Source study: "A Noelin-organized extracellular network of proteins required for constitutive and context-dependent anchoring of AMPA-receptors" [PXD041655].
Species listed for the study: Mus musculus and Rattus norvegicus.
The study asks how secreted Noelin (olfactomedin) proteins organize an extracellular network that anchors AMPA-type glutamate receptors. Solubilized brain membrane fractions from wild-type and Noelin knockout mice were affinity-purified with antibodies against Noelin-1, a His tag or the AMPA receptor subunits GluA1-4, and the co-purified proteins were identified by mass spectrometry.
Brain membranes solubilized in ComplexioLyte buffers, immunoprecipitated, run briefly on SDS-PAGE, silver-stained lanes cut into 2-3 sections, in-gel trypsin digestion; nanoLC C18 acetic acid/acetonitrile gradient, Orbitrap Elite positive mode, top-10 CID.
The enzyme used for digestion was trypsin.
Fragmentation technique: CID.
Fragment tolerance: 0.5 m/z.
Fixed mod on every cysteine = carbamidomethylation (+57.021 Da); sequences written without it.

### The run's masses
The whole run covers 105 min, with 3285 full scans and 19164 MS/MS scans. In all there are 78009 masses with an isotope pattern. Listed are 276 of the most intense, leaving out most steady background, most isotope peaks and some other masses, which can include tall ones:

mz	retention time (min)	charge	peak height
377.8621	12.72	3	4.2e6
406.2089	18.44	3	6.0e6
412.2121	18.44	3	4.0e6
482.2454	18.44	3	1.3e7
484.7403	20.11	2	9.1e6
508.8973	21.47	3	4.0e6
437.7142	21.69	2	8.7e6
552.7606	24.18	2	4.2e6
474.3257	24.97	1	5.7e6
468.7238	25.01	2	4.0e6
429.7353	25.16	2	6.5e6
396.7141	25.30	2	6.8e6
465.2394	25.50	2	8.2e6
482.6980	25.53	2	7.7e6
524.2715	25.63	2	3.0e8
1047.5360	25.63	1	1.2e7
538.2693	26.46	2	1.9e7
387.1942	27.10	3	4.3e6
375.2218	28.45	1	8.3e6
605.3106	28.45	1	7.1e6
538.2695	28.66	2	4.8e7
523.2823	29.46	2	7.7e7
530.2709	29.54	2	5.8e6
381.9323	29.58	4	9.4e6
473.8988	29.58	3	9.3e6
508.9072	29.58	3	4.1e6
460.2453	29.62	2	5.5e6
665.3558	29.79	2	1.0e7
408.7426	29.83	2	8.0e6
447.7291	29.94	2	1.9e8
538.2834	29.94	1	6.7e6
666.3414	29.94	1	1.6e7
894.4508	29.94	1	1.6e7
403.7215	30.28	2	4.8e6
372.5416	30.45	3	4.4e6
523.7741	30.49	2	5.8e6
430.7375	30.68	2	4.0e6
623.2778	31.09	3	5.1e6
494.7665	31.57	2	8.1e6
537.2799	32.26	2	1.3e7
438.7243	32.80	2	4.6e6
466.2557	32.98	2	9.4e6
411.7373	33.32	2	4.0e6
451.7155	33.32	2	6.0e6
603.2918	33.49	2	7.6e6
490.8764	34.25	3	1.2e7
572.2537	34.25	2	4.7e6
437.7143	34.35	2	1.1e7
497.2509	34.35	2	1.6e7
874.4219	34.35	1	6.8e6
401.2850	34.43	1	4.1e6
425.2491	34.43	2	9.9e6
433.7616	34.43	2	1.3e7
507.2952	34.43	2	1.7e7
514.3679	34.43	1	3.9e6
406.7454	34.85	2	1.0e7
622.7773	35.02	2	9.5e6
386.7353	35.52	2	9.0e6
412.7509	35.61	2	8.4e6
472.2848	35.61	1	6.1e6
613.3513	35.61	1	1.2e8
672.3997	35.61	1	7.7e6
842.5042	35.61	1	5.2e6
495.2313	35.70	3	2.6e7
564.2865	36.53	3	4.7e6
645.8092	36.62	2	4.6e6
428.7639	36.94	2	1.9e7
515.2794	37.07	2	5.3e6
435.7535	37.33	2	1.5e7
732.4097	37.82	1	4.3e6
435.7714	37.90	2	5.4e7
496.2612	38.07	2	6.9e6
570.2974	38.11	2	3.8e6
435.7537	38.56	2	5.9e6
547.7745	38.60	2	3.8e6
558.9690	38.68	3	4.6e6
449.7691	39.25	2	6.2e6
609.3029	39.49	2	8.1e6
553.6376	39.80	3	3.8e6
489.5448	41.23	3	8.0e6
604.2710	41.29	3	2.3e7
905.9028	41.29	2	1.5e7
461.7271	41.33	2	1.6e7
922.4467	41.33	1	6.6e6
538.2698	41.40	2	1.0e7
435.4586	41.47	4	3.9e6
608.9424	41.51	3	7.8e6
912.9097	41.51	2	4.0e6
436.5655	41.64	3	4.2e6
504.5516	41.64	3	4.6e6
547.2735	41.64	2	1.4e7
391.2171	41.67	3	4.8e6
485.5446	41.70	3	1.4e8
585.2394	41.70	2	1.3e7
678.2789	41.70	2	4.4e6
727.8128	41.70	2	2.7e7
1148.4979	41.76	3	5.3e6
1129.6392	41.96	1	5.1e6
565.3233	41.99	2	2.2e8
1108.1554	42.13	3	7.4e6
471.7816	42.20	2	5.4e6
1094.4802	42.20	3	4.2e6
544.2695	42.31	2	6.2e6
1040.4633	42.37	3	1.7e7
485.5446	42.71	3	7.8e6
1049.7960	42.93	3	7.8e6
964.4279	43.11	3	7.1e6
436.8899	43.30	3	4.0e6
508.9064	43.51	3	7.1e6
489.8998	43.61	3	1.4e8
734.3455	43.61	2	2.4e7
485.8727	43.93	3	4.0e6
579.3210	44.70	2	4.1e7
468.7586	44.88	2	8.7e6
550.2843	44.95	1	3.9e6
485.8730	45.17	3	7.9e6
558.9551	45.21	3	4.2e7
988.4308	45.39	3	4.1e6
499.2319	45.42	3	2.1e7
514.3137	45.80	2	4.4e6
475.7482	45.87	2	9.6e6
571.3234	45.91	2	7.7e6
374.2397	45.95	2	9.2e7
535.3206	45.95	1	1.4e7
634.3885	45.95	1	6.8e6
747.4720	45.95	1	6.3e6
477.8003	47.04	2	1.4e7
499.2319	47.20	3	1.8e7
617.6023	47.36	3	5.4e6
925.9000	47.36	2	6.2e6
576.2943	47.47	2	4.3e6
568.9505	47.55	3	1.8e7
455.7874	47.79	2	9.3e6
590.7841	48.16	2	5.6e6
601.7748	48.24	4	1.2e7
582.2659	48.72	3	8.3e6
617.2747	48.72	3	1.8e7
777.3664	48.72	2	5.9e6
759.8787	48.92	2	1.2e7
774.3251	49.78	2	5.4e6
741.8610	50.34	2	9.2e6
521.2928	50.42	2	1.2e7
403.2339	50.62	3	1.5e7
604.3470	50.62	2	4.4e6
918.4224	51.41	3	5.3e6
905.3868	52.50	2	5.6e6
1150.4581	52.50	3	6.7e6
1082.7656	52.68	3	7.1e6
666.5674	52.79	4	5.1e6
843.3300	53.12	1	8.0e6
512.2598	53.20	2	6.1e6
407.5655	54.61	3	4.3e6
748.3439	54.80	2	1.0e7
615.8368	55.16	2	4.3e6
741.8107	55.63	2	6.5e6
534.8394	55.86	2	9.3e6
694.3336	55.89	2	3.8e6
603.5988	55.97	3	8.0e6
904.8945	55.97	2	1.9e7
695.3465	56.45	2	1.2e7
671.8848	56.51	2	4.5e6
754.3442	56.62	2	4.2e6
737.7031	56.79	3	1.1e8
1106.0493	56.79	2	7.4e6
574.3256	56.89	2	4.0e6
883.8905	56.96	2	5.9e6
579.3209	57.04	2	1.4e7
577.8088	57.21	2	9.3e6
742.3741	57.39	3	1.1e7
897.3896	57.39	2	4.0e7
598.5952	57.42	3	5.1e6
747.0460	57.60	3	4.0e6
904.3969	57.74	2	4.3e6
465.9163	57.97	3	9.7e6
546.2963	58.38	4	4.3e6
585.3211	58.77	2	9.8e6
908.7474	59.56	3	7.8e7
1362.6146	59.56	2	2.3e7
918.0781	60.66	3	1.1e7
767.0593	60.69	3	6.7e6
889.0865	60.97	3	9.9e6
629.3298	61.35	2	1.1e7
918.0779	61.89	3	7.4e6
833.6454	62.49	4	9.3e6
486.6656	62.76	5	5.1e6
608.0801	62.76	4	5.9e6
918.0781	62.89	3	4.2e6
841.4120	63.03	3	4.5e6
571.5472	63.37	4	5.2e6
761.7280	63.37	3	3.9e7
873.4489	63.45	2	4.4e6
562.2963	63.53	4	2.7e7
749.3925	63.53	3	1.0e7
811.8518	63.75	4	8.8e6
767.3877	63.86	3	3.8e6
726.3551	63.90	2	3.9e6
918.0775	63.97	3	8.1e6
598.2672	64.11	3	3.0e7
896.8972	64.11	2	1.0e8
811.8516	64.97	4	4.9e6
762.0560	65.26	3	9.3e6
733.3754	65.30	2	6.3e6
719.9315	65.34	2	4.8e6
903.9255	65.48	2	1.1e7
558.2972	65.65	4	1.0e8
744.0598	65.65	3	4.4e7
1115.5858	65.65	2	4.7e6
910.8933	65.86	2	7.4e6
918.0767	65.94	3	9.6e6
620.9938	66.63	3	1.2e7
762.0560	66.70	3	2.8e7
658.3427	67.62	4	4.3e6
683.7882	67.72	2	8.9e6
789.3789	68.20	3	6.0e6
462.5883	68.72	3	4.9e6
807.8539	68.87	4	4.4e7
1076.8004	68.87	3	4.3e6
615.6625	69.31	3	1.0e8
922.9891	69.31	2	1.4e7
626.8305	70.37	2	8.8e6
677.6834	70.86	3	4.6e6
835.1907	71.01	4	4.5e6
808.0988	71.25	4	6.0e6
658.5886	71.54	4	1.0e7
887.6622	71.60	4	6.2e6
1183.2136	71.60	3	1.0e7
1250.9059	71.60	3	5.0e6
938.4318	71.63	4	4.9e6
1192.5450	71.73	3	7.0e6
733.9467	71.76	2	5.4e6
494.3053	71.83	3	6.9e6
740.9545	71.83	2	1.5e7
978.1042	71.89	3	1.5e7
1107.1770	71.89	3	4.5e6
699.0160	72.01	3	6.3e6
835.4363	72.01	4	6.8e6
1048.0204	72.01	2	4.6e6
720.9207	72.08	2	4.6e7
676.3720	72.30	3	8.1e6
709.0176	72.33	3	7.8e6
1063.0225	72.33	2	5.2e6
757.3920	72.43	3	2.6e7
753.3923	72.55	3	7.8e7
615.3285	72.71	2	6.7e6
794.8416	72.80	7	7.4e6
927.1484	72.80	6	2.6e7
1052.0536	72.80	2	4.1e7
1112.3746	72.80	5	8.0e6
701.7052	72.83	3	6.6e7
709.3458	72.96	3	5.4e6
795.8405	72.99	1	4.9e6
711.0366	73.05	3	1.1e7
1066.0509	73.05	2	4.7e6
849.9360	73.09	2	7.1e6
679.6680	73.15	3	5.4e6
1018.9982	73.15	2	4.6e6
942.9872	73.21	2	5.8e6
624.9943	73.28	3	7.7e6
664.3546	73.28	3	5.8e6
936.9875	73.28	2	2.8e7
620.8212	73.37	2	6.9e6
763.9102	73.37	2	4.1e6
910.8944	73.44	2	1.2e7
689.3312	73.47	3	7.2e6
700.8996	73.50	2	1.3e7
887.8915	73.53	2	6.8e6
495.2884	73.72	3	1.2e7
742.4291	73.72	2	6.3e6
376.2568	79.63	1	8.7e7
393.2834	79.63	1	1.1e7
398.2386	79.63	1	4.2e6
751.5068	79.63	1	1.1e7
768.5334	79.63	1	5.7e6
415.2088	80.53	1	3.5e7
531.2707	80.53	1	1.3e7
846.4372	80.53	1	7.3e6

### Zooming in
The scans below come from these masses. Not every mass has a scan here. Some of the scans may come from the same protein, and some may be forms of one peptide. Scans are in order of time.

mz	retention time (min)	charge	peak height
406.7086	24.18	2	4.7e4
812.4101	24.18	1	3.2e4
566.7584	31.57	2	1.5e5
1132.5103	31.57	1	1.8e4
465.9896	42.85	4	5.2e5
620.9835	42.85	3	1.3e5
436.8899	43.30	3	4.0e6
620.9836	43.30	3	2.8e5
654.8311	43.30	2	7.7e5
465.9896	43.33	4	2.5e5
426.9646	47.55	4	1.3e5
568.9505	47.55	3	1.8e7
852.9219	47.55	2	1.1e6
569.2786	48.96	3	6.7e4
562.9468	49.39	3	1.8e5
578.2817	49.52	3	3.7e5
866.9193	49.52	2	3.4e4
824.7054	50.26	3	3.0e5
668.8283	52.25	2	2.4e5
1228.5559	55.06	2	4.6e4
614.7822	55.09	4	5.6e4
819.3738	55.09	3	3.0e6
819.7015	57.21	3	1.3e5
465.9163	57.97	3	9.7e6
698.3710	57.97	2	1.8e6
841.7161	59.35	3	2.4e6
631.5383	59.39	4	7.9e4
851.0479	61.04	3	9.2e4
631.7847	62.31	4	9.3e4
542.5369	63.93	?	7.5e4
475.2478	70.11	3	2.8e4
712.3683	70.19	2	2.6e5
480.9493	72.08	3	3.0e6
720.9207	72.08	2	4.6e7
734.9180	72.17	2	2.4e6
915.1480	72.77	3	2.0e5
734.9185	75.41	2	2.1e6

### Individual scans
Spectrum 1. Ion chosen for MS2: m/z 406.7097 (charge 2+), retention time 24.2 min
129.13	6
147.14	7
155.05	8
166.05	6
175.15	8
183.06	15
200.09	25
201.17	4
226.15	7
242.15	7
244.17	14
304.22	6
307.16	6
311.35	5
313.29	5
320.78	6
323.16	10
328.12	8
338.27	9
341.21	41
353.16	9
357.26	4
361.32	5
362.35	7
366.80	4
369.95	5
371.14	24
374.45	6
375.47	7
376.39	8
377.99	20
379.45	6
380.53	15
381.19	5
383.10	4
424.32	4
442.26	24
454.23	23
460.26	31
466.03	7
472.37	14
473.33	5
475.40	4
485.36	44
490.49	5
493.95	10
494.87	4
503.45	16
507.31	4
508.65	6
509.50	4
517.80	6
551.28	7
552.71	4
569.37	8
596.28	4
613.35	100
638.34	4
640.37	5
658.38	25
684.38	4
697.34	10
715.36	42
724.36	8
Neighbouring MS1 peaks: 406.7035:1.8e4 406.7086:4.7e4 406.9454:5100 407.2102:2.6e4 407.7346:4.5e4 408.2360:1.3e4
Top candidate: PGSETPPK
Estimated confidence: 0.99
Source protein: Glutamate receptor 4 (Gria4, Q9Z2W8)
Matched peaks: 147.14 -> y1; 244.17 -> y2; 341.21 -> y3; 442.26 -> y4; 658.38 -> y6; 715.36 -> y7; 155.05 -> b2; 242.15 -> b3; 371.14 -> b4; 569.37 -> b6; 129.13 -> y1-H2O; 226.15 -> y2-H2O; 323.16 -> y3-H2O; 424.32 -> y4-H2O; 640.37 -> y6-H2O; 697.34 -> y7-H2O; 353.16 -> b4-H2O; 454.23 -> b5-H2O; 551.28 -> b6-H2O; 638.34 -> a7

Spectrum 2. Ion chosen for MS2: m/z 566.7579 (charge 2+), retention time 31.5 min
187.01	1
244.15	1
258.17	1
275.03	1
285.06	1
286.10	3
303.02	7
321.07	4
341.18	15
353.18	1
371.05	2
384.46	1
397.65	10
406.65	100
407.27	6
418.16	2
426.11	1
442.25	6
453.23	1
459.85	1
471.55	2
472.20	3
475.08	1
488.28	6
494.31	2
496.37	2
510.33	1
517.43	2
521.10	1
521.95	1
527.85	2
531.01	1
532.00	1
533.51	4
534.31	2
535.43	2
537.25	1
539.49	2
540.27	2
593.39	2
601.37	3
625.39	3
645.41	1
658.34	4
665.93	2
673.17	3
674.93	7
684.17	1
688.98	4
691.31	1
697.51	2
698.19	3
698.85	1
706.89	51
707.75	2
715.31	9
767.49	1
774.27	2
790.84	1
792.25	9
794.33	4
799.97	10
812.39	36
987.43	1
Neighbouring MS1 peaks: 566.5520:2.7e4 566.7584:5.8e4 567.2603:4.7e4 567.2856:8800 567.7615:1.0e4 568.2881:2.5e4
Relative to scan 1, this peptide measures about 320.10 Da heavier. Recurring here: that scan's y3, y4, y6 and y7.
Top candidate: [Formyl]-EYPGSETPPK
Estimated confidence: 0.85
Runners-up: other 0.15
Source protein: Glutamate receptor 4 (Gria4, Q9Z2W8)
Matched peaks: 341.18 -> y3; 442.25 -> y4; 286.10 -> y5++; 658.34 -> y6; 715.31 -> y7; 812.39 -> y8; 406.65 -> y8++; 488.28 -> y9++; 321.07 -> b2; 418.16 -> b3; 792.25 -> b7; 794.33 -> y8-H2O; 397.65 -> y8-H2O++; 303.02 -> b2-H2O; 673.17 -> b6-H2O

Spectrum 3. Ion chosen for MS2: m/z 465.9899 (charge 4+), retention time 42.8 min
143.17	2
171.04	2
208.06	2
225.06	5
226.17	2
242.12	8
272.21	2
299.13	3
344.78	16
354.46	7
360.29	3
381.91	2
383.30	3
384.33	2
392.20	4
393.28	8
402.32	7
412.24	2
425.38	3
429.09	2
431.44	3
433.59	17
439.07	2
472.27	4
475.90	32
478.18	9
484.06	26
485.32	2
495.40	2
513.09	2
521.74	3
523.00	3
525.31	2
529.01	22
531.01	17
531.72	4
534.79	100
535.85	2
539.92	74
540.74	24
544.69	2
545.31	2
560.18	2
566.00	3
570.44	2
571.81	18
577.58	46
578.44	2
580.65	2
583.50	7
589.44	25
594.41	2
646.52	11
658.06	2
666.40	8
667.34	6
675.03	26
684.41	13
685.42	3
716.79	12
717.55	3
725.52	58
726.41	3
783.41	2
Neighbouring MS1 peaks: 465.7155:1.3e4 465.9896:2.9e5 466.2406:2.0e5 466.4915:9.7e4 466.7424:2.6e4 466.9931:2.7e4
Top candidate: IQGLTGNVQFDHYGRR
Estimated confidence: 0.99
Source protein: Glutamate receptor 4 (Gria4, Q9Z2W8)
Matched peaks: 344.78 -> y5++; 475.90 -> y7++; 539.92 -> y8++; 589.44 -> y9++; 646.52 -> y10++; 675.03 -> y11++; 725.52 -> y12++; 484.06 -> y12+++; 242.12 -> b2; 299.13 -> b3; 412.24 -> b4; 684.41 -> b7; 783.41 -> b8; 392.20 -> b8++; 531.01 -> y8-H2O++; 393.28 -> y9+++ or y6-H2O++; 716.79 -> y12-NH3++ or y12-H2O++; 685.42 -> b7 isotope

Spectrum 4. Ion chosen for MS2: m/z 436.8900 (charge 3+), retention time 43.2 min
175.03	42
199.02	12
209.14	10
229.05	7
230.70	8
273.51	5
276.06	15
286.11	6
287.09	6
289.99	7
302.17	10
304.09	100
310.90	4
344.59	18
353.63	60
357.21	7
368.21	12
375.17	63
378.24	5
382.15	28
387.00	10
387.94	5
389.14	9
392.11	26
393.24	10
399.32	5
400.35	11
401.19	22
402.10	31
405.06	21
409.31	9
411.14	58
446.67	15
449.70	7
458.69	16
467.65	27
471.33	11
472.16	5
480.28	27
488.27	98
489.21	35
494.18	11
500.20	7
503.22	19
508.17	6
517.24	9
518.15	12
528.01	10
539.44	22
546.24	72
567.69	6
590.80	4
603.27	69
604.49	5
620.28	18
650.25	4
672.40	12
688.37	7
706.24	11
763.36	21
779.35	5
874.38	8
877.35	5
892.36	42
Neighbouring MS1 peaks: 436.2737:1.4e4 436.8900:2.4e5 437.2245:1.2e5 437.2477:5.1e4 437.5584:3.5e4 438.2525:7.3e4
Top candidate: KFVIDCEIER
Estimated confidence: 0.99
Source protein: Glutamate receptor 4 (Gria4, Q9Z2W8)
Matched peaks: 175.03 -> y1; 304.09 -> y2; 209.14 -> y3++; 546.24 -> y4; 706.24 -> y5; 353.63 -> y5++; 411.14 -> y6++; 467.65 -> y7++; 517.24 -> y8++; 590.80 -> y9++; 276.06 -> b2; 375.17 -> b3; 488.27 -> b4; 603.27 -> b5; 302.17 -> b5++; 763.36 -> b6; 382.15 -> b6++; 892.36 -> b7; 446.67 -> b7++; 503.22 -> b8++; 567.69 -> b9++; 286.11 -> y2-H2O; 287.09 -> y2-NH3; 344.59 -> y5-H2O++; 458.69 -> y7-H2O++; 508.17 -> y8-H2O++; 357.21 -> b3-H2O; 471.33 -> b4-NH3; 874.38 -> b7-H2O; 494.18 -> b8-H2O++; 489.21 -> b4 isotope

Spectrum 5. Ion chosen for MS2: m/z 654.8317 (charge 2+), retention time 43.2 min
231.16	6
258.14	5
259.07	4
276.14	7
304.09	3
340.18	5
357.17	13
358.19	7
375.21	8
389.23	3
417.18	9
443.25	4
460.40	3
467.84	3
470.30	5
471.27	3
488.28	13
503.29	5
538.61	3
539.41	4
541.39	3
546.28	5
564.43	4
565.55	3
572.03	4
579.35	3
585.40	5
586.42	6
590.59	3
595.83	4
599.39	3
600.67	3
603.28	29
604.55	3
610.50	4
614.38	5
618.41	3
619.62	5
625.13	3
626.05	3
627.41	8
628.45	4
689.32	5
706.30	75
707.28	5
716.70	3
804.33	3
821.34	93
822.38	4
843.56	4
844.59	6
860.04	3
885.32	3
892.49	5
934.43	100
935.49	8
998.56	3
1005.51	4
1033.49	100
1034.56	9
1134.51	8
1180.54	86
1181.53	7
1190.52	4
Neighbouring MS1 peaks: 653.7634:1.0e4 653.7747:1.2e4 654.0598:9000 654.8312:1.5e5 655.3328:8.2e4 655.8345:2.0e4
The same neutral mass as scan 4, in a different charge state and at about the same time. Shared peaks include that scan's b2, b3, b4, b5, b7, y2, y4 and y5.
Top candidate: KFVIDCEIER
Estimated confidence: 0.99
Source protein: Glutamate receptor 4 (Gria4, Q9Z2W8)
Matched peaks: 304.09 -> y2; 417.18 -> y3; 546.28 -> y4; 706.30 -> y5; 821.34 -> y6; 934.43 -> y7; 1033.49 -> y8; 1180.54 -> y9; 276.14 -> b2; 375.21 -> b3; 488.28 -> b4; 603.28 -> b5; 892.49 -> b7; 1005.51 -> b8; 1134.51 -> b9; 689.32 -> y5-NH3; 804.33 -> y6-NH3; 258.14 -> b2-H2O; 357.17 -> b3-H2O; 470.30 -> b4-H2O; 585.40 -> b5-H2O; 460.40 -> a4; 707.28 -> y5 isotope; 822.38 -> y6 isotope; 935.49 -> y7 isotope; 1034.56 -> y8 isotope; 1181.53 -> y9 isotope

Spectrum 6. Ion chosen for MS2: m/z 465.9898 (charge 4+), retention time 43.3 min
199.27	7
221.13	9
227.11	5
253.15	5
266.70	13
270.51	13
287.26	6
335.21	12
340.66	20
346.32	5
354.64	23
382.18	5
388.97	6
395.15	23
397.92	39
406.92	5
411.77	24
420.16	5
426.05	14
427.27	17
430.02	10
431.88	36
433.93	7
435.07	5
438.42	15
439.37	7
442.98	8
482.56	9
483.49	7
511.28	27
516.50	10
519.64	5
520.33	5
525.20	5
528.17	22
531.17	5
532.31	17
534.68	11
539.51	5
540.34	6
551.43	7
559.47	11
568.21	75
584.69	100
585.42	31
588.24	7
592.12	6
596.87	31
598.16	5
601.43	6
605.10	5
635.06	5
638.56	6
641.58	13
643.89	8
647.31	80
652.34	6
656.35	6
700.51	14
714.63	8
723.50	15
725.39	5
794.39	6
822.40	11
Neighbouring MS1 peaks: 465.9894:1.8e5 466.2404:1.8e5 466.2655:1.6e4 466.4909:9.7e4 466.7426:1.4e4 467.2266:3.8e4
Top candidate: RIQGLTGNVQFDHYGR
Estimated confidence: 0.99
Source protein: Glutamate receptor 4 (Gria4, Q9Z2W8)
Matched peaks: 395.15 -> y3; 532.31 -> y4; 266.70 -> y4++; 647.31 -> y5; 794.39 -> y6; 511.28 -> y8++; 596.87 -> y10++; 431.88 -> y11+++; 534.68 -> b10++; 559.47 -> y9-H2O++; 723.50 -> y13-H2O++; 253.15 -> b2-NH3; 652.34 -> b6-NH3; 822.40 -> b8-H2O; 411.77 -> b8-H2O++; 427.27 -> a4; 568.21 -> y9++ or b5

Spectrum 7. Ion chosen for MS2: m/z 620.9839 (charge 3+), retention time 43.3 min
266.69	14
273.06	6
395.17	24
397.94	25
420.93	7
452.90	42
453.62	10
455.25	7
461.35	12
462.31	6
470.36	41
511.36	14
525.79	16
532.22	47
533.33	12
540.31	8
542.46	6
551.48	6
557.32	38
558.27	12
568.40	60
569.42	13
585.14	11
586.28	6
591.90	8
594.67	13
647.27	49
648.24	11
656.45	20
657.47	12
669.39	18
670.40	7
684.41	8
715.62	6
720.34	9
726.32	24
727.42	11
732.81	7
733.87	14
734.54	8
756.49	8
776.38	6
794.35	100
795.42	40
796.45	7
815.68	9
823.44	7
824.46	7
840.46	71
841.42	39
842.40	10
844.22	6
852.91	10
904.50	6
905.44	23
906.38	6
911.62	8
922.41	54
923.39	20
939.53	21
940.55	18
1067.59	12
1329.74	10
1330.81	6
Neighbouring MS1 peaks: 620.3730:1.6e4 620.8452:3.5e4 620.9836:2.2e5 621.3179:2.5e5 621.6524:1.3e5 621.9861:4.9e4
Same neutral mass as scan 6, at another charge and at about the same time. The peaks in common include scan 6's y3, y4, y4++, y5, y6 and y8++.
Top candidate: RIQGLTGNVQFDHYGR
Estimated confidence: 0.99
Source protein: Glutamate receptor 4 (Gria4, Q9Z2W8)
Matched peaks: 395.17 -> y3; 532.22 -> y4; 266.69 -> y4++; 647.27 -> y5; 794.35 -> y6; 397.94 -> y6++; 922.41 -> y7; 511.36 -> y8++; 732.81 -> y13++; 852.91 -> y15++; 455.25 -> b4; 669.39 -> b6; 726.32 -> b7; 840.46 -> b8; 420.93 -> b8++; 939.53 -> b9; 470.36 -> b9++; 1067.59 -> b10; 1329.74 -> b12; 733.87 -> b13++; 815.68 -> b14++; 776.38 -> y6-H2O; 904.50 -> y7-H2O; 905.44 -> y7-NH3; 823.44 -> b8-NH3; 461.35 -> b9-H2O++; 656.45 -> b12-H2O++; 540.31 -> a5; 568.40 -> y9++ or b5; 533.33 -> y4 isotope; 648.24 -> y5 isotope; 670.40 -> b6 isotope; 727.42 -> b7 isotope; 795.42 -> y6 isotope; 841.42 -> b8 isotope; 906.38 -> y7-NH3 isotope; 923.39 -> y7 isotope; 1330.81 -> b12 isotope

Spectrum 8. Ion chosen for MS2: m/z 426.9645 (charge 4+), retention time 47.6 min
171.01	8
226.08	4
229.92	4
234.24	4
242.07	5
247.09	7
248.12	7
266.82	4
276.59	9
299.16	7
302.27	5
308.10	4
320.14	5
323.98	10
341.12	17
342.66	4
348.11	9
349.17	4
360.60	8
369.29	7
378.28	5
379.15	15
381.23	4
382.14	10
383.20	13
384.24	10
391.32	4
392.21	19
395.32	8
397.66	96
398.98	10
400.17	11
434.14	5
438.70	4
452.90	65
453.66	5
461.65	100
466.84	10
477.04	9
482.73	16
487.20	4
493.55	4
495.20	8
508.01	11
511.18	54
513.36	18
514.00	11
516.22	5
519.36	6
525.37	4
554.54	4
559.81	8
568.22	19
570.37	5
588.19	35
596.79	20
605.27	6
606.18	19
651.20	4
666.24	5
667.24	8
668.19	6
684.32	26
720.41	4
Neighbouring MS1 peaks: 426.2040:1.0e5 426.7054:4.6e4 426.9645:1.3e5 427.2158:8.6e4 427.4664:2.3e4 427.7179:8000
Against scan 7, the neutral mass is about 156.10 Da lighter. The peaks in common include scan 7's y6++ and y8++. Moved by the same mass, divided by the ion's charge: that scan's b4 to 299.16 (b3 here), b6 to 513.36 (b5 here), b7 to 570.37 (b6 here), b8 to 684.32 (b7 here), b9++ to 392.21 (b8++ here).
Top candidate: IQGLTGNVQFDHYGR
Estimated confidence: 0.98
Source protein: Glutamate receptor 4 (Gria4, Q9Z2W8)
Matched peaks: 397.66 -> y6++; 461.65 -> y7++; 511.18 -> y8++; 568.22 -> y9++; 596.79 -> y10++; 242.07 -> b2; 299.16 -> b3; 513.36 -> b5; 570.37 -> b6; 684.32 -> b7; 392.21 -> b8++; 452.90 -> y7-H2O++; 495.20 -> b5-H2O; 383.20 -> b8-H2O++

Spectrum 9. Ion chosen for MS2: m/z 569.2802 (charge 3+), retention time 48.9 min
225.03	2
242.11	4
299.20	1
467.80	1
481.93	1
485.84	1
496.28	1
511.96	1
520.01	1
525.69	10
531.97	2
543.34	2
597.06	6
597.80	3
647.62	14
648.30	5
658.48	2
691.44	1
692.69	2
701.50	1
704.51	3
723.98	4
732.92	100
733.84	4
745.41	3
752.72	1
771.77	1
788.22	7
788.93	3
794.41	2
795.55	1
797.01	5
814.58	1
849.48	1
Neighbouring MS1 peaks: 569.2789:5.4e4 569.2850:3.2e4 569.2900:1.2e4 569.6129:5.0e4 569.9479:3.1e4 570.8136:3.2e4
Top candidate: IQGLTGNVQ[Deamidated]FDHYGR
Estimated confidence: 0.30
Runners-up: IQGLTGN[Deamidated]VQFDHYGR 0.25; other 0.45
Source protein: Glutamate receptor 4 (Gria4, Q9Z2W8), if the peptide is right
Matched peaks, assuming the first: 704.51 -> y12++; 732.92 -> y13++; 797.01 -> y14++; 242.11 -> b2; 723.98 -> y13-H2O++; 525.69 -> y14-H2O+++; 225.03 -> b2-NH3; 647.62 -> b12-H2O++ or y11++

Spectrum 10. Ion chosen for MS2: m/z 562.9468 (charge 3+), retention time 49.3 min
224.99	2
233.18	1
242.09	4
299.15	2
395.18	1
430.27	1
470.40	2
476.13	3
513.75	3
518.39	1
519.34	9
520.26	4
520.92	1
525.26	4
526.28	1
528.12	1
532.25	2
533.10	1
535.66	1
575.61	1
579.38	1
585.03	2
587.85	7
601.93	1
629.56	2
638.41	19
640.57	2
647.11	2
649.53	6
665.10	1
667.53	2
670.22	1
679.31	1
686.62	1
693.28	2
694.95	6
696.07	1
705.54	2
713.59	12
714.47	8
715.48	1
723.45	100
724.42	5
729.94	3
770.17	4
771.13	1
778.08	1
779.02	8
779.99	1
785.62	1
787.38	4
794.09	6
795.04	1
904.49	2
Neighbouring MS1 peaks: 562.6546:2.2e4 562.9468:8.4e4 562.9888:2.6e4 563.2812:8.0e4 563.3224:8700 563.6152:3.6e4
Top candidate: IQGLTGNVQFD[Dehydrated]HYGR
Estimated confidence: 0.65
Runners-up: IQGLT[Dehydrated]GNVQFDHYGR 0.05; other 0.30
Source protein: Glutamate receptor 4 (Gria4, Q9Z2W8), if the peptide is right
Matched peaks, assuming the first: 532.25 -> y4; 587.85 -> y10++; 694.95 -> y12++; 723.45 -> y13++; 787.38 -> y14++; 242.09 -> b2; 519.34 -> y14-H2O+++; 533.10 -> y4 isotope

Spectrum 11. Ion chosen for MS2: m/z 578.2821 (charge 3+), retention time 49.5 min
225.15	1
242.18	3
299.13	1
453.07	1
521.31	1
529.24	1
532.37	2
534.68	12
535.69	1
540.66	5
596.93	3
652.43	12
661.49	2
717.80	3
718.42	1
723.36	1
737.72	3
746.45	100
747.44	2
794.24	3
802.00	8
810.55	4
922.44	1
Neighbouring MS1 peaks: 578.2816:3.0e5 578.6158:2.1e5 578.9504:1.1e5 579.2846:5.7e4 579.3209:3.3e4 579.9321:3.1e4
Top candidate: IQGLT[Formyl]GNVQFDHYGR
Estimated confidence: 0.90
Source protein: Glutamate receptor 4 (Gria4, Q9Z2W8)
Matched peaks: 794.24 -> y6; 596.93 -> y10++; 717.80 -> y12++; 746.45 -> y13++; 810.55 -> y14++; 540.66 -> y14+++; 242.18 -> b2; 652.43 -> y11-H2O++; 534.68 -> b10-H2O++ or y14-H2O+++

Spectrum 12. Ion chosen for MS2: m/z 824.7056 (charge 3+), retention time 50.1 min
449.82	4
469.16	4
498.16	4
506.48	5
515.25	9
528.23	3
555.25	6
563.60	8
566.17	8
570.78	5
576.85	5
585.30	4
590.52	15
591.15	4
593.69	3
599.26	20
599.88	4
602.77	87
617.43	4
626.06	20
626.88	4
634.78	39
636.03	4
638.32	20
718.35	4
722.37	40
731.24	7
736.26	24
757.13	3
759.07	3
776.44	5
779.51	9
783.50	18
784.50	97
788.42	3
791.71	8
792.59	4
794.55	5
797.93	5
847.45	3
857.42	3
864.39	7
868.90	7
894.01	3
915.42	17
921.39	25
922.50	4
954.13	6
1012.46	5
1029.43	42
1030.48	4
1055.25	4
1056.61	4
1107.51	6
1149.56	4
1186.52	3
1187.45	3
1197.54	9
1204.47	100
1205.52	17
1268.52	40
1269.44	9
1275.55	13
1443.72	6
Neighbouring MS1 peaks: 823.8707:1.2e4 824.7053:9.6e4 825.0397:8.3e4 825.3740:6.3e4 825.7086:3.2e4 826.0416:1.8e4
Top candidate: RGNAGDCLANPAAPWGQGIDM[Oxidation]ER
Estimated confidence: 0.99
Source protein: Glutamate receptor 4 (Gria4, Q9Z2W8)
Matched peaks: 566.17 -> y4; 736.26 -> y6; 864.39 -> y7; 921.39 -> y8; 1107.51 -> y9; 1204.47 -> y10; 602.77 -> y10++; 1275.55 -> y11; 638.32 -> y11++; 1443.72 -> y13; 722.37 -> y13++; 779.51 -> y14++; 731.24 -> b7; 915.42 -> b9; 1029.43 -> b10; 515.25 -> b10++; 563.60 -> b11++; 1197.54 -> b12; 599.26 -> b12++; 1268.52 -> b13; 634.78 -> b13++; 776.44 -> b15++; 868.90 -> b17++; 954.13 -> b19++; 718.35 -> y6-H2O; 1186.52 -> y10-H2O; 1012.46 -> b10-NH3; 590.52 -> b12-H2O++; 626.06 -> b13-H2O++; 922.50 -> y8 isotope; 1030.48 -> b10 isotope; 1205.52 -> y10 isotope; 1269.44 -> b13 isotope

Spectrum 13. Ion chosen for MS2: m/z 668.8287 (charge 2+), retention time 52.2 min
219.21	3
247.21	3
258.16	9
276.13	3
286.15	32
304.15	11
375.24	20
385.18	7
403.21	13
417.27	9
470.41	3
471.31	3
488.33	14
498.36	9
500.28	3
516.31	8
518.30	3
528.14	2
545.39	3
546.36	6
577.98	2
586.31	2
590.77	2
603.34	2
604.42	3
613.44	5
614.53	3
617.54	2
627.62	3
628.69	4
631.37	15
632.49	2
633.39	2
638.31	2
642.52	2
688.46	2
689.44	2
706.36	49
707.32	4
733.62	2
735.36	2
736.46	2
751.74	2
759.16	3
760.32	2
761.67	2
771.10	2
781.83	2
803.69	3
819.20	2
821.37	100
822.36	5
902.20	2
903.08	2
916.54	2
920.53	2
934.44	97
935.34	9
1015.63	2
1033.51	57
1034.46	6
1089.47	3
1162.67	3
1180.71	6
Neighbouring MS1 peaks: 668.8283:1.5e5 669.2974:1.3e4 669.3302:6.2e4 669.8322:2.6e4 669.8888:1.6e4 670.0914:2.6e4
Relative to scan 5, this peptide measures about 27.99 Da heavier. Recurring here: that scan's y3, y4, y5, y6, y7, y8 and y9. Moved by the same mass: that scan's b3 to 403.21, b4 to 516.31, b5 to 631.37, b7 to 920.53.
Top candidate: [Formyl]-KFVIDCEIER
Estimated confidence: 0.70
Runners-up: K[Formyl]FVIDCEIER 0.20
Source protein: Glutamate receptor 4 (Gria4, Q9Z2W8)
Matched peaks, assuming the first: 417.27 -> y3; 546.36 -> y4; 706.36 -> y5; 821.37 -> y6; 934.44 -> y7; 1033.51 -> y8; 1180.71 -> y9; 590.77 -> y9++; 403.21 -> b3; 516.31 -> b4; 631.37 -> b5; 920.53 -> b7; 916.54 -> y7-H2O; 286.15 -> b2-H2O; 385.18 -> b3-H2O; 498.36 -> b4-H2O; 613.44 -> b5-H2O; 276.13 -> a2; 375.24 -> a3; 488.33 -> a4; 603.34 -> a5; 304.15 -> y2 or b2; 632.49 -> b5 isotope; 707.32 -> y5 isotope; 822.36 -> y6 isotope; 935.34 -> y7 isotope; 1034.46 -> y8 isotope

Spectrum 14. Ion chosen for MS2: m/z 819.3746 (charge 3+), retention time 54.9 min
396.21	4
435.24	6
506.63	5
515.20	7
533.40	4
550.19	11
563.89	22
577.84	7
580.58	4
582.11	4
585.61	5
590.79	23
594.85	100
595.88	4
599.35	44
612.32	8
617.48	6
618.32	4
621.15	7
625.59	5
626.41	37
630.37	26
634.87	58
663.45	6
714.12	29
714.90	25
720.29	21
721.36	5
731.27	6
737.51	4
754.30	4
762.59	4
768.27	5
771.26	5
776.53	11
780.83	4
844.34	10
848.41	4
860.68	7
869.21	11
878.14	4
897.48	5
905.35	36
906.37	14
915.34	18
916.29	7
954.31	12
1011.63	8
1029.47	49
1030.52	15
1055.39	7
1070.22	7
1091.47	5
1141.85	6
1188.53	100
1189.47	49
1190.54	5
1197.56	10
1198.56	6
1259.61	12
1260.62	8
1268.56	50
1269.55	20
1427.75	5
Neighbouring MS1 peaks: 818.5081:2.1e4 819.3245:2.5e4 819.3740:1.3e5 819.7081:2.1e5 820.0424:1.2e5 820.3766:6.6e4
Against scan 12, the neutral mass is about 15.99 Da lighter. Recurring here: that scan's b11++, b12, b12++, b13, b13++, b15++, b17++ and b19++. Moved by the same mass: scan 12's y4 to 550.19, y6 to 720.29, y7 to 848.41, y8 to 905.35, y9 to 1091.47.
Top candidate: RGNAGDCLANPAAPWGQGIDMER
Estimated confidence: 0.99
Source protein: Glutamate receptor 4 (Gria4, Q9Z2W8)
Matched peaks: 435.24 -> y3; 550.19 -> y4; 720.29 -> y6; 848.41 -> y7; 905.35 -> y8; 1091.47 -> y9; 1188.53 -> y10; 594.85 -> y10++; 1259.61 -> y11; 630.37 -> y11++; 1427.75 -> y13; 771.26 -> y14++; 731.27 -> b7; 844.34 -> b8; 915.34 -> b9; 515.20 -> b10++; 563.89 -> b11++; 1197.56 -> b12; 599.35 -> b12++; 1268.56 -> b13; 634.87 -> b13++; 776.53 -> b15++; 869.21 -> b17++; 954.31 -> b19++; 1011.63 -> b20++; 714.12 -> y13++ or b7-NH3; 1029.47 -> b10 or y19++; 721.36 -> y6 isotope; 906.37 -> y8 isotope; 916.29 -> b9 isotope; 1189.47 -> y10 isotope; 1198.56 -> b12 isotope; 1260.62 -> y11 isotope; 1269.55 -> b13 isotope

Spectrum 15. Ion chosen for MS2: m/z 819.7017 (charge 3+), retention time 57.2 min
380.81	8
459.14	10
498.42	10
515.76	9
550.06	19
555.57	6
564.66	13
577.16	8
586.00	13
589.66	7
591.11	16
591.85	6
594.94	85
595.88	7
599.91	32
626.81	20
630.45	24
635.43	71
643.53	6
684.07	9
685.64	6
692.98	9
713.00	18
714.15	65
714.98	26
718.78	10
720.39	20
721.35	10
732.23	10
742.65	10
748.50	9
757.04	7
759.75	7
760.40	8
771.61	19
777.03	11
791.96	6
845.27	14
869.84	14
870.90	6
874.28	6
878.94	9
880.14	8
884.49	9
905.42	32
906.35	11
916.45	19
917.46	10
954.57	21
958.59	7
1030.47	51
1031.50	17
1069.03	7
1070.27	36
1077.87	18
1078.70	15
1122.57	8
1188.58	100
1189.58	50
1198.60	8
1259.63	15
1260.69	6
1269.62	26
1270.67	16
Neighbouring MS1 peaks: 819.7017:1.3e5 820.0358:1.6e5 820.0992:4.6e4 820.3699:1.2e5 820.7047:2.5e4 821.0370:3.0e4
Against scan 14, the neutral mass is about 0.98 Da heavier. Shared peaks include that scan's b19++, y6, y8, y10, y10++, y11, y11++ and y14++.
Top candidate: RGN[Deamidated]AGDCLANPAAPWGQGIDMER
Estimated confidence: 0.90
Source protein: Glutamate receptor 4 (Gria4, Q9Z2W8)
Matched peaks: 720.39 -> y6; 905.42 -> y8; 1188.58 -> y10; 594.94 -> y10++; 1259.63 -> y11; 630.45 -> y11++; 714.15 -> y13++; 771.61 -> y14++; 1122.57 -> y21++; 732.23 -> b7; 845.27 -> b8; 916.45 -> b9; 1030.47 -> b10; 515.76 -> b10++; 564.66 -> b11++; 1198.60 -> b12; 599.91 -> b12++; 1269.62 -> b13; 635.43 -> b13++; 684.07 -> b14++; 777.03 -> b15++; 869.84 -> b17++; 954.57 -> b19++; 1077.87 -> b21++; 721.35 -> y6 isotope; 906.35 -> y8 isotope; 917.46 -> b9 isotope; 1031.50 -> b10 isotope; 1189.58 -> y10 isotope; 1260.69 -> y11 isotope; 1270.67 -> b13 isotope

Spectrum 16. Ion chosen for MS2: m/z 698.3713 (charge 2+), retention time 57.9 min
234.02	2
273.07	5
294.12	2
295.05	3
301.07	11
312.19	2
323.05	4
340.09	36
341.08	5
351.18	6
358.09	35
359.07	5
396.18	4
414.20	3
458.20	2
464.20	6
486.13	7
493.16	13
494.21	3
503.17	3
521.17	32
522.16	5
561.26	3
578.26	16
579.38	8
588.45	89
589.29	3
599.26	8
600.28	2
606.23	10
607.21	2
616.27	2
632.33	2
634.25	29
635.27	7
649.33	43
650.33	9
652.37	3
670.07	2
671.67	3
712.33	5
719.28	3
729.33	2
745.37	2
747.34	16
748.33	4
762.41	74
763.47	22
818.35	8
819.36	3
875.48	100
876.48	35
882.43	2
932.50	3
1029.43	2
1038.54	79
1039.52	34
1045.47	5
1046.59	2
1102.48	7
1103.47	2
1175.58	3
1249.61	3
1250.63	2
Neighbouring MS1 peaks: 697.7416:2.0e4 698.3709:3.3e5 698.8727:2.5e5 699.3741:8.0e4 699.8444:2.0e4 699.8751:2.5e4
Top candidate: GYHYIIANLGFK
Estimated confidence: 0.99
Source protein: Glutamate receptor 4 (Gria4, Q9Z2W8)
Matched peaks: 294.12 -> y2; 351.18 -> y3; 464.20 -> y4; 578.26 -> y5; 649.33 -> y6; 762.41 -> y7; 875.48 -> y8; 1038.54 -> y9; 1175.58 -> y10; 588.45 -> y10++; 358.09 -> b3; 521.17 -> b4; 634.25 -> b5; 747.34 -> b6; 818.35 -> b7; 932.50 -> b8; 1045.47 -> b9; 1102.48 -> b10; 1249.61 -> b11; 561.26 -> y5-NH3; 632.33 -> y6-NH3; 745.37 -> y7-NH3; 340.09 -> b3-H2O; 503.17 -> b4-H2O; 616.27 -> b5-H2O; 729.33 -> b6-H2O; 493.16 -> a4; 606.23 -> a5; 359.07 -> b3 isotope; 522.16 -> b4 isotope; 635.27 -> b5 isotope; 650.33 -> y6 isotope; 748.33 -> b6 isotope; 763.47 -> y7 isotope; 819.36 -> b7 isotope; 876.48 -> y8 isotope; 1039.52 -> y9 isotope; 1046.59 -> b9 isotope; 1103.47 -> b10 isotope; 1250.63 -> b11 isotope

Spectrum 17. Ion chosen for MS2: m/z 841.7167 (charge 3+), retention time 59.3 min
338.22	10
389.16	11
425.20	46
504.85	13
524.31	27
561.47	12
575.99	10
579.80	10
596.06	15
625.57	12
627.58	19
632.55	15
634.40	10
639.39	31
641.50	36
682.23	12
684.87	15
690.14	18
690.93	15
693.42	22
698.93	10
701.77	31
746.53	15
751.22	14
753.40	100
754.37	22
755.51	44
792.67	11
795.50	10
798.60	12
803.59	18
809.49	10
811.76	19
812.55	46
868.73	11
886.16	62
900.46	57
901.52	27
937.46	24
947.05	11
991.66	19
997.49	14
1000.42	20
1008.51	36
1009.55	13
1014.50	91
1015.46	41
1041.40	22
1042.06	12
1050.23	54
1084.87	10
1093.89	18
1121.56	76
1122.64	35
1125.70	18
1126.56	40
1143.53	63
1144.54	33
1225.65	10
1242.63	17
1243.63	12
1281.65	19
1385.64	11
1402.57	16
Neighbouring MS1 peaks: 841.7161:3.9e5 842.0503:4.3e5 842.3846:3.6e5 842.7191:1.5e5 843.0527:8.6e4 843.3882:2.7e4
Top candidate: AGQNGWHVSAICVENFNDVSYR
Estimated confidence: 0.99
Source protein: Glutamate receptor 4 (Gria4, Q9Z2W8)
Matched peaks: 338.22 -> y2; 425.20 -> y3; 524.31 -> y4; 639.39 -> y5; 753.40 -> y6; 900.46 -> y7; 1014.50 -> y8; 1143.53 -> y9; 1242.63 -> y10; 1402.57 -> y11; 701.77 -> y11++; 751.22 -> b7; 937.46 -> b9; 1008.51 -> b10; 504.85 -> b10++; 1121.56 -> b11; 561.47 -> b11++; 1281.65 -> b12; 641.50 -> b12++; 755.51 -> b14++; 812.55 -> b15++; 886.16 -> b16++; 1000.42 -> b18++; 1050.23 -> b19++; 997.49 -> y8-NH3; 1126.56 -> y9-NH3; 1385.64 -> y11-NH3; 632.55 -> b12-H2O++; 746.53 -> b14-H2O++; 803.59 -> b15-H2O++; 991.66 -> b18-H2O++; 754.37 -> y6 isotope; 901.52 -> y7 isotope; 1009.55 -> b10 isotope; 1015.46 -> y8 isotope; 1122.64 -> b11 isotope; 1144.54 -> y9 isotope; 1243.63 -> y10 isotope

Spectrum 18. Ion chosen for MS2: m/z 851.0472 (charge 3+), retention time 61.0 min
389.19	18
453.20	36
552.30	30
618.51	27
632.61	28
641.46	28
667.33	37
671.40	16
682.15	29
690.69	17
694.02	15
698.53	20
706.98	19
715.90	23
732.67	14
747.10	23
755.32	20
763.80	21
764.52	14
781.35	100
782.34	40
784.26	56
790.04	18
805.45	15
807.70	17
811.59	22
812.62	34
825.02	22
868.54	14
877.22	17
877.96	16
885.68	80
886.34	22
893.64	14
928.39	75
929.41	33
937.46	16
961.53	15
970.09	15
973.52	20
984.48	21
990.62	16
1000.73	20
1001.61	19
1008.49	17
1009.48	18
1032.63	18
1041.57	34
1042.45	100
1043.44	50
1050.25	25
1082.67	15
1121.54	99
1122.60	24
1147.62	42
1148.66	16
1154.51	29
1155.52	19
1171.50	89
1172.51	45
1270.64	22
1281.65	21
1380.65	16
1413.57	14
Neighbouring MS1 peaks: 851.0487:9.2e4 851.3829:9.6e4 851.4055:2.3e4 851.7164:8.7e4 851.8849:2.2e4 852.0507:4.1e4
Against scan 17, the neutral mass is about 27.99 Da heavier. The peaks in common include that scan's b11, b12, b12++, b14++, b15++, b16++, b18++ and b19++. Moved by the same mass: that scan's y3 to 453.20, y4 to 552.30, y5 to 667.33, y6 to 781.35, y7 to 928.39.
Top candidate: AGQNGWHVSAICVENFNDVS[Formyl]YR
Estimated confidence: 0.85
Runners-up: other 0.15
Source protein: Glutamate receptor 4 (Gria4, Q9Z2W8)
Matched peaks: 453.20 -> y3; 552.30 -> y4; 667.33 -> y5; 781.35 -> y6; 928.39 -> y7; 1042.45 -> y8; 1171.50 -> y9; 1270.64 -> y10; 715.90 -> y11++; 937.46 -> b9; 1008.49 -> b10; 1121.54 -> b11; 1281.65 -> b12; 641.46 -> b12++; 1380.65 -> b13; 690.69 -> b13++; 755.32 -> b14++; 812.62 -> b15++; 885.68 -> b16++; 1000.73 -> b18++; 1050.25 -> b19++; 1154.51 -> y9-NH3; 1413.57 -> y11-NH3; 706.98 -> y11-H2O++; 782.34 -> y6 isotope; 929.41 -> y7 isotope; 1043.44 -> y8 isotope; 1122.60 -> b11 isotope; 1155.52 -> y9-NH3 isotope; 1172.51 -> y9 isotope

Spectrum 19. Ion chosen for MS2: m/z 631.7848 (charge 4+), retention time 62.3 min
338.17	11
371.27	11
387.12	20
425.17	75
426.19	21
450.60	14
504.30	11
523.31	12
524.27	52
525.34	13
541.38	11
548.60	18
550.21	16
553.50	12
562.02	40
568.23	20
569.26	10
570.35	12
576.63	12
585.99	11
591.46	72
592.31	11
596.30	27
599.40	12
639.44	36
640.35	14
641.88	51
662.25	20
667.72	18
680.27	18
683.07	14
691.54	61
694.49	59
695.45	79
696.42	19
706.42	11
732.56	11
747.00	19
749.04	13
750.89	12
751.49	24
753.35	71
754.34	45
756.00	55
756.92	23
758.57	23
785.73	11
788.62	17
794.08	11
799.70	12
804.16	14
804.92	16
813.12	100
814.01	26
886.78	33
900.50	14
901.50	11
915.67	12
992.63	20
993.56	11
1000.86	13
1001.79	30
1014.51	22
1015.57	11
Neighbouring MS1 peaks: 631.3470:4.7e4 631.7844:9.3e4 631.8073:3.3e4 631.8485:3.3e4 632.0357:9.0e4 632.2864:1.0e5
Relative to scan 17, this peptide measures about 0.98 Da heavier. Recurring here: scan 17's b18++, y2, y3, y4, y5, y6, y7 and y8.
Top candidate: AGQN[Deamidated]GWHVSAICVENFNDVSYR
Estimated confidence: 0.60
Runners-up: AGQ[Deamidated]NGWHVSAICVENFNDVSYR 0.05; other 0.35
Source protein: Glutamate receptor 4 (Gria4, Q9Z2W8), if the peptide is right
Matched peaks, assuming the first: 338.17 -> y2; 425.17 -> y3; 524.27 -> y4; 639.44 -> y5; 753.35 -> y6; 900.50 -> y7; 1014.51 -> y8; 758.57 -> y12++; 794.08 -> y13++; 562.02 -> b11++; 641.88 -> b12++; 691.54 -> b13++; 756.00 -> b14++; 813.12 -> b15++; 1000.86 -> b18++; 747.00 -> b14-H2O++; 886.78 -> y15++ or b16++; 525.34 -> y4 isotope; 640.35 -> y5 isotope; 754.34 -> y6 isotope; 1015.57 -> y8 isotope

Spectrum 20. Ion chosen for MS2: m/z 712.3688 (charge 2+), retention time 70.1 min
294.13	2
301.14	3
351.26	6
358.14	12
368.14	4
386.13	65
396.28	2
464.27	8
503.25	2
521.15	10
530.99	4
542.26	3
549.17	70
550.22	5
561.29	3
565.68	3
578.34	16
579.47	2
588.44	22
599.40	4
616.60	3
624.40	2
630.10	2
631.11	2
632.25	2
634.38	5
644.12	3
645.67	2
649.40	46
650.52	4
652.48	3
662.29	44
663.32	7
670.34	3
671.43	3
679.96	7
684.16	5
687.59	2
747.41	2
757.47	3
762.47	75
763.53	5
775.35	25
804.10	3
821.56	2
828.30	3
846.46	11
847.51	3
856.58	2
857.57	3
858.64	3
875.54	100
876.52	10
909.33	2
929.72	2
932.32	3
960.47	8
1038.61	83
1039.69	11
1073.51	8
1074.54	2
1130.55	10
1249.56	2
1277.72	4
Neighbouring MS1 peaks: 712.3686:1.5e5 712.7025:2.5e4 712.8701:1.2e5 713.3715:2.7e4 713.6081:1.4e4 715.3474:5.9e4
Relative to scan 16, this peptide measures about 27.99 Da heavier. The peaks in common include scan 16's y3, y4, y5, y6, y7, y8, y9 and y10++. Moved by the same mass: that scan's b3 to 386.13, b4 to 549.17, b5 to 662.29, b6 to 775.35, b7 to 846.46.
Top candidate: [Formyl]-GYHYIIANLGFK
Estimated confidence: 0.85
Runners-up: other 0.15
Source protein: Glutamate receptor 4 (Gria4, Q9Z2W8)
Matched peaks: 294.13 -> y2; 351.26 -> y3; 464.27 -> y4; 578.34 -> y5; 649.40 -> y6; 762.47 -> y7; 875.54 -> y8; 1038.61 -> y9; 588.44 -> y10++; 386.13 -> b3; 549.17 -> b4; 662.29 -> b5; 775.35 -> b6; 846.46 -> b7; 960.47 -> b8; 1073.51 -> b9; 1130.55 -> b10; 1277.72 -> b11; 561.29 -> y5-NH3; 857.57 -> y8-H2O; 368.14 -> b3-H2O; 757.47 -> b6-H2O; 358.14 -> a3; 521.15 -> a4; 634.38 -> a5; 747.41 -> a6; 550.22 -> b4 isotope; 579.47 -> y5 isotope; 650.52 -> y6 isotope; 663.32 -> b5 isotope; 763.53 -> y7 isotope; 847.51 -> b7 isotope; 876.52 -> y8 isotope; 1039.69 -> y9 isotope; 1074.54 -> b9 isotope

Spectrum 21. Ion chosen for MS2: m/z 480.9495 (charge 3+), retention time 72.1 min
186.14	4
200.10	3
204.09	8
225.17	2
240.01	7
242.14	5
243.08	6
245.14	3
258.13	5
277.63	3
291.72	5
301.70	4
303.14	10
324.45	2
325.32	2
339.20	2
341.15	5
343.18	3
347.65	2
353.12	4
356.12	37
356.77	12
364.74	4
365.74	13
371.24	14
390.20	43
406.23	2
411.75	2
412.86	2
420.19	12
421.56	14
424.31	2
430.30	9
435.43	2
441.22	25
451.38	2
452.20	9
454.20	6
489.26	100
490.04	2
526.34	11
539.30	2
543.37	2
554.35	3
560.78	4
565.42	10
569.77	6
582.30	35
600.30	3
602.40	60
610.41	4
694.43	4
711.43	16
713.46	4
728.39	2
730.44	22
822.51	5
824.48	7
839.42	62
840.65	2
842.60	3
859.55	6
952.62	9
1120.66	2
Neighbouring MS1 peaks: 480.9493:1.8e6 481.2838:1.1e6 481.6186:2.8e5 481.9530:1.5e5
Top candidate: LQNILEQIVSVGK
Estimated confidence: 0.99
Source protein: Glutamate receptor 4 (Gria4, Q9Z2W8)
Matched peaks: 204.09 -> y2; 303.14 -> y3; 390.20 -> y4; 489.26 -> y5; 245.14 -> y5++; 602.40 -> y6; 301.70 -> y6++; 730.44 -> y7; 365.74 -> y7++; 859.55 -> y8; 430.30 -> y8++; 543.37 -> y10++; 600.30 -> y11++; 242.14 -> b2; 356.12 -> b3; 582.30 -> b5; 711.43 -> b6; 839.42 -> b7; 420.19 -> b7++; 952.62 -> b8; 526.34 -> b9++; 569.77 -> b10++; 186.14 -> y2-H2O; 339.20 -> b3-NH3; 452.20 -> b4-NH3; 560.78 -> b10-H2O++; 610.41 -> b11-H2O++; 441.22 -> a4; 554.35 -> a5

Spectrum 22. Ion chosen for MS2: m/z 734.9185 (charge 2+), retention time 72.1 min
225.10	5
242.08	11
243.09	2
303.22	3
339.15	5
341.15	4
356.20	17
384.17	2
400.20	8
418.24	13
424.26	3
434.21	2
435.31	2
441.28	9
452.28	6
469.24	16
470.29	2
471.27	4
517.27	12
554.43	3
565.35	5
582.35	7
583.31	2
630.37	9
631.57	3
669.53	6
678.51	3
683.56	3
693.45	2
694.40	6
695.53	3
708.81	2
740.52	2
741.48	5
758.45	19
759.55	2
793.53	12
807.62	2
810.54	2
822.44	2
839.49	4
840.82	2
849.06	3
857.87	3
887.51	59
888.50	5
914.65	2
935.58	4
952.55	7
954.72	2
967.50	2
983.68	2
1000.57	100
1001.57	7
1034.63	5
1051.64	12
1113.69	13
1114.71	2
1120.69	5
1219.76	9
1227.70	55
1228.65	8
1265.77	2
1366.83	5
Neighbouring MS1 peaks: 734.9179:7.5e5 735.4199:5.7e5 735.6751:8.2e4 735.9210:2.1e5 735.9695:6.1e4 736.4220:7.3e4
Relative to scan 21, this peptide measures about 28.00 Da heavier. The peaks in common include that scan's b2, b3, b5, b7, b8 and y3. Shifted by that mass: scan 21's y4 to 418.24, y5 to 517.27, y6 to 630.37, y7 to 758.45, y8 to 887.51.
Top candidate: LQNILEQIVS[Formyl]VGK
Estimated confidence: 0.90
Source protein: Glutamate receptor 4 (Gria4, Q9Z2W8)
Matched peaks: 303.22 -> y3; 418.24 -> y4; 517.27 -> y5; 630.37 -> y6; 758.45 -> y7; 887.51 -> y8; 1000.57 -> y9; 1113.69 -> y10; 1227.70 -> y11; 678.51 -> y12++; 242.08 -> b2; 356.20 -> b3; 469.24 -> b4; 582.35 -> b5; 839.49 -> b7; 952.55 -> b8; 1051.64 -> b9; 1265.77 -> b11; 400.20 -> y4-H2O; 740.52 -> y7-H2O; 741.48 -> y7-NH3; 225.10 -> b2-NH3; 339.15 -> b3-NH3; 452.28 -> b4-NH3; 565.35 -> b5-NH3; 693.45 -> b6-H2O; 694.40 -> b6-NH3; 822.44 -> b7-NH3; 935.58 -> b8-NH3; 1034.63 -> b9-NH3; 441.28 -> a4; 554.43 -> a5; 470.29 -> b4 isotope; 583.31 -> b5 isotope; 631.57 -> y6 isotope; 695.53 -> b6-NH3 isotope; 759.55 -> y7 isotope; 888.50 -> y8 isotope; 1001.57 -> y9 isotope; 1114.71 -> y10 isotope; 1228.65 -> y11 isotope

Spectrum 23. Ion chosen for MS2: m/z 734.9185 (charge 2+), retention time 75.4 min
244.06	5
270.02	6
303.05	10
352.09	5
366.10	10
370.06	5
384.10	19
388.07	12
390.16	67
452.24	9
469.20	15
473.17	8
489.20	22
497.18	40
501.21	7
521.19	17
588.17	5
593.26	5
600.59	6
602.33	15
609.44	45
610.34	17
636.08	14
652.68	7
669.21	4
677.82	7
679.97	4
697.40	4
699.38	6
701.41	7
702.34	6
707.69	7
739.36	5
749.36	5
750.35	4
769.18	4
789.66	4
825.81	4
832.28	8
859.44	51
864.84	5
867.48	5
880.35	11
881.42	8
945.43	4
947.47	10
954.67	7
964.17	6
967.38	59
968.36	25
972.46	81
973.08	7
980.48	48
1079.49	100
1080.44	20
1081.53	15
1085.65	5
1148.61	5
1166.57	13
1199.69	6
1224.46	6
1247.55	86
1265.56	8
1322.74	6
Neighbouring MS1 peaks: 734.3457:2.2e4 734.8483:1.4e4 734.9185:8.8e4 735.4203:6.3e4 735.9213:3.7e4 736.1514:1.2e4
Against scan 21, this peptide measures about 28.00 Da heavier. Shared peaks include that scan's y3, y4, y5, y6 and y8. Moved by the same mass: scan 21's b2 to 270.02, b3 to 384.10, b6 to 739.36, b7 to 867.48, b8 to 980.48.
Top candidate: [Formyl]-LQNILEQIVSVGK
Estimated confidence: 0.90
Source protein: Glutamate receptor 4 (Gria4, Q9Z2W8)
Matched peaks: 303.05 -> y3; 390.16 -> y4; 489.20 -> y5; 602.33 -> y6; 859.44 -> y8; 972.46 -> y9; 1085.65 -> y10; 1199.69 -> y11; 270.02 -> b2; 384.10 -> b3; 497.18 -> b4; 739.36 -> b6; 867.48 -> b7; 980.48 -> b8; 1079.49 -> b9; 1166.57 -> b10; 1265.56 -> b11; 1322.74 -> b12; 366.10 -> b3-H2O; 593.26 -> b5-NH3; 1148.61 -> b10-H2O; 1247.55 -> b11-H2O; 469.20 -> a4; 1080.44 -> b9 isotope

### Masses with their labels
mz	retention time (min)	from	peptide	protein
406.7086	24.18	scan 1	PGSETPPK	Gria4
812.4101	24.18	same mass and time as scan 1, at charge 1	PGSETPPK	Gria4
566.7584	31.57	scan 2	[Formyl]-EYPGSETPPK	Gria4
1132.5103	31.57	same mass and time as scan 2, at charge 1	[Formyl]-EYPGSETPPK	Gria4
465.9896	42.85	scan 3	IQGLTGNVQFDHYGRR	Gria4
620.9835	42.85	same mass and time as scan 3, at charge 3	IQGLTGNVQFDHYGRR	Gria4
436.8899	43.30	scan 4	KFVIDCEIER	Gria4
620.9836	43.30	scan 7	RIQGLTGNVQFDHYGR	Gria4
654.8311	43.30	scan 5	KFVIDCEIER	Gria4
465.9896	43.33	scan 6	RIQGLTGNVQFDHYGR	Gria4
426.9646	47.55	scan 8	IQGLTGNVQFDHYGR	Gria4
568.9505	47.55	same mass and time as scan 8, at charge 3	IQGLTGNVQFDHYGR	Gria4
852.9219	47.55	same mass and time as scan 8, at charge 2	IQGLTGNVQFDHYGR	Gria4
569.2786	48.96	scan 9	IQGLTGNVQ[Deamidated]FDHYGR (only a guess)	Gria4, if the peptide is right
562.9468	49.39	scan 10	IQGLTGNVQFD[Dehydrated]HYGR (uncertain)	Gria4, if the peptide is right
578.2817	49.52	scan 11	IQGLT[Formyl]GNVQFDHYGR	Gria4
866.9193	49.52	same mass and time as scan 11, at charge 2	IQGLT[Formyl]GNVQFDHYGR	Gria4
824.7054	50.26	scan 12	RGNAGDCLANPAAPWGQGIDM[Oxidation]ER	Gria4
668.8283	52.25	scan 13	[Formyl]-KFVIDCEIER (site uncertain)	Gria4
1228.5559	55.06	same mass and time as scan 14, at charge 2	RGNAGDCLANPAAPWGQGIDMER	Gria4
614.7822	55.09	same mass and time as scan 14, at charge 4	RGNAGDCLANPAAPWGQGIDMER	Gria4
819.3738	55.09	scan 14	RGNAGDCLANPAAPWGQGIDMER	Gria4
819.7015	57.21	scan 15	RGN[Deamidated]AGDCLANPAAPWGQGIDMER	Gria4
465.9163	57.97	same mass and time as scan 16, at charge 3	GYHYIIANLGFK	Gria4
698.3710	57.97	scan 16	GYHYIIANLGFK	Gria4
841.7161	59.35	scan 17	AGQNGWHVSAICVENFNDVSYR	Gria4
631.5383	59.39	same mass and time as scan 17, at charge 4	AGQNGWHVSAICVENFNDVSYR	Gria4
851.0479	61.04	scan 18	AGQNGWHVSAICVENFNDVS[Formyl]YR	Gria4
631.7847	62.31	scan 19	AGQN[Deamidated]GWHVSAICVENFNDVSYR (uncertain)	Gria4, if the peptide is right
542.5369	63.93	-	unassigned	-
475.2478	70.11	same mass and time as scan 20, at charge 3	[Formyl]-GYHYIIANLGFK	Gria4
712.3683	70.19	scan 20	[Formyl]-GYHYIIANLGFK	Gria4
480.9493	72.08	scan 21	LQNILEQIVSVGK	Gria4
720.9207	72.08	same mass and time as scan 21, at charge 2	LQNILEQIVSVGK	Gria4
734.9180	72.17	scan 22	LQNILEQIVS[Formyl]VGK	Gria4
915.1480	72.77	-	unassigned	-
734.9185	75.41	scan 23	[Formyl]-LQNILEQIVSVGK	Gria4

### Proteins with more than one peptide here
- Scans 1, 2, 3, 4, 5, 6, 7, 8, 11, 12, 13, 14, 15, 16, 17, 18, 20, 21, 22 and 23: 10 peptides of Glutamate receptor 4 (Gria4, Q9Z2W8). These scans cover residues 174-195, 208-230, 234-245, 286-295, 325-347 and 353-369 of its 902 residues. Scans 9, 10 and 19 may belong here too.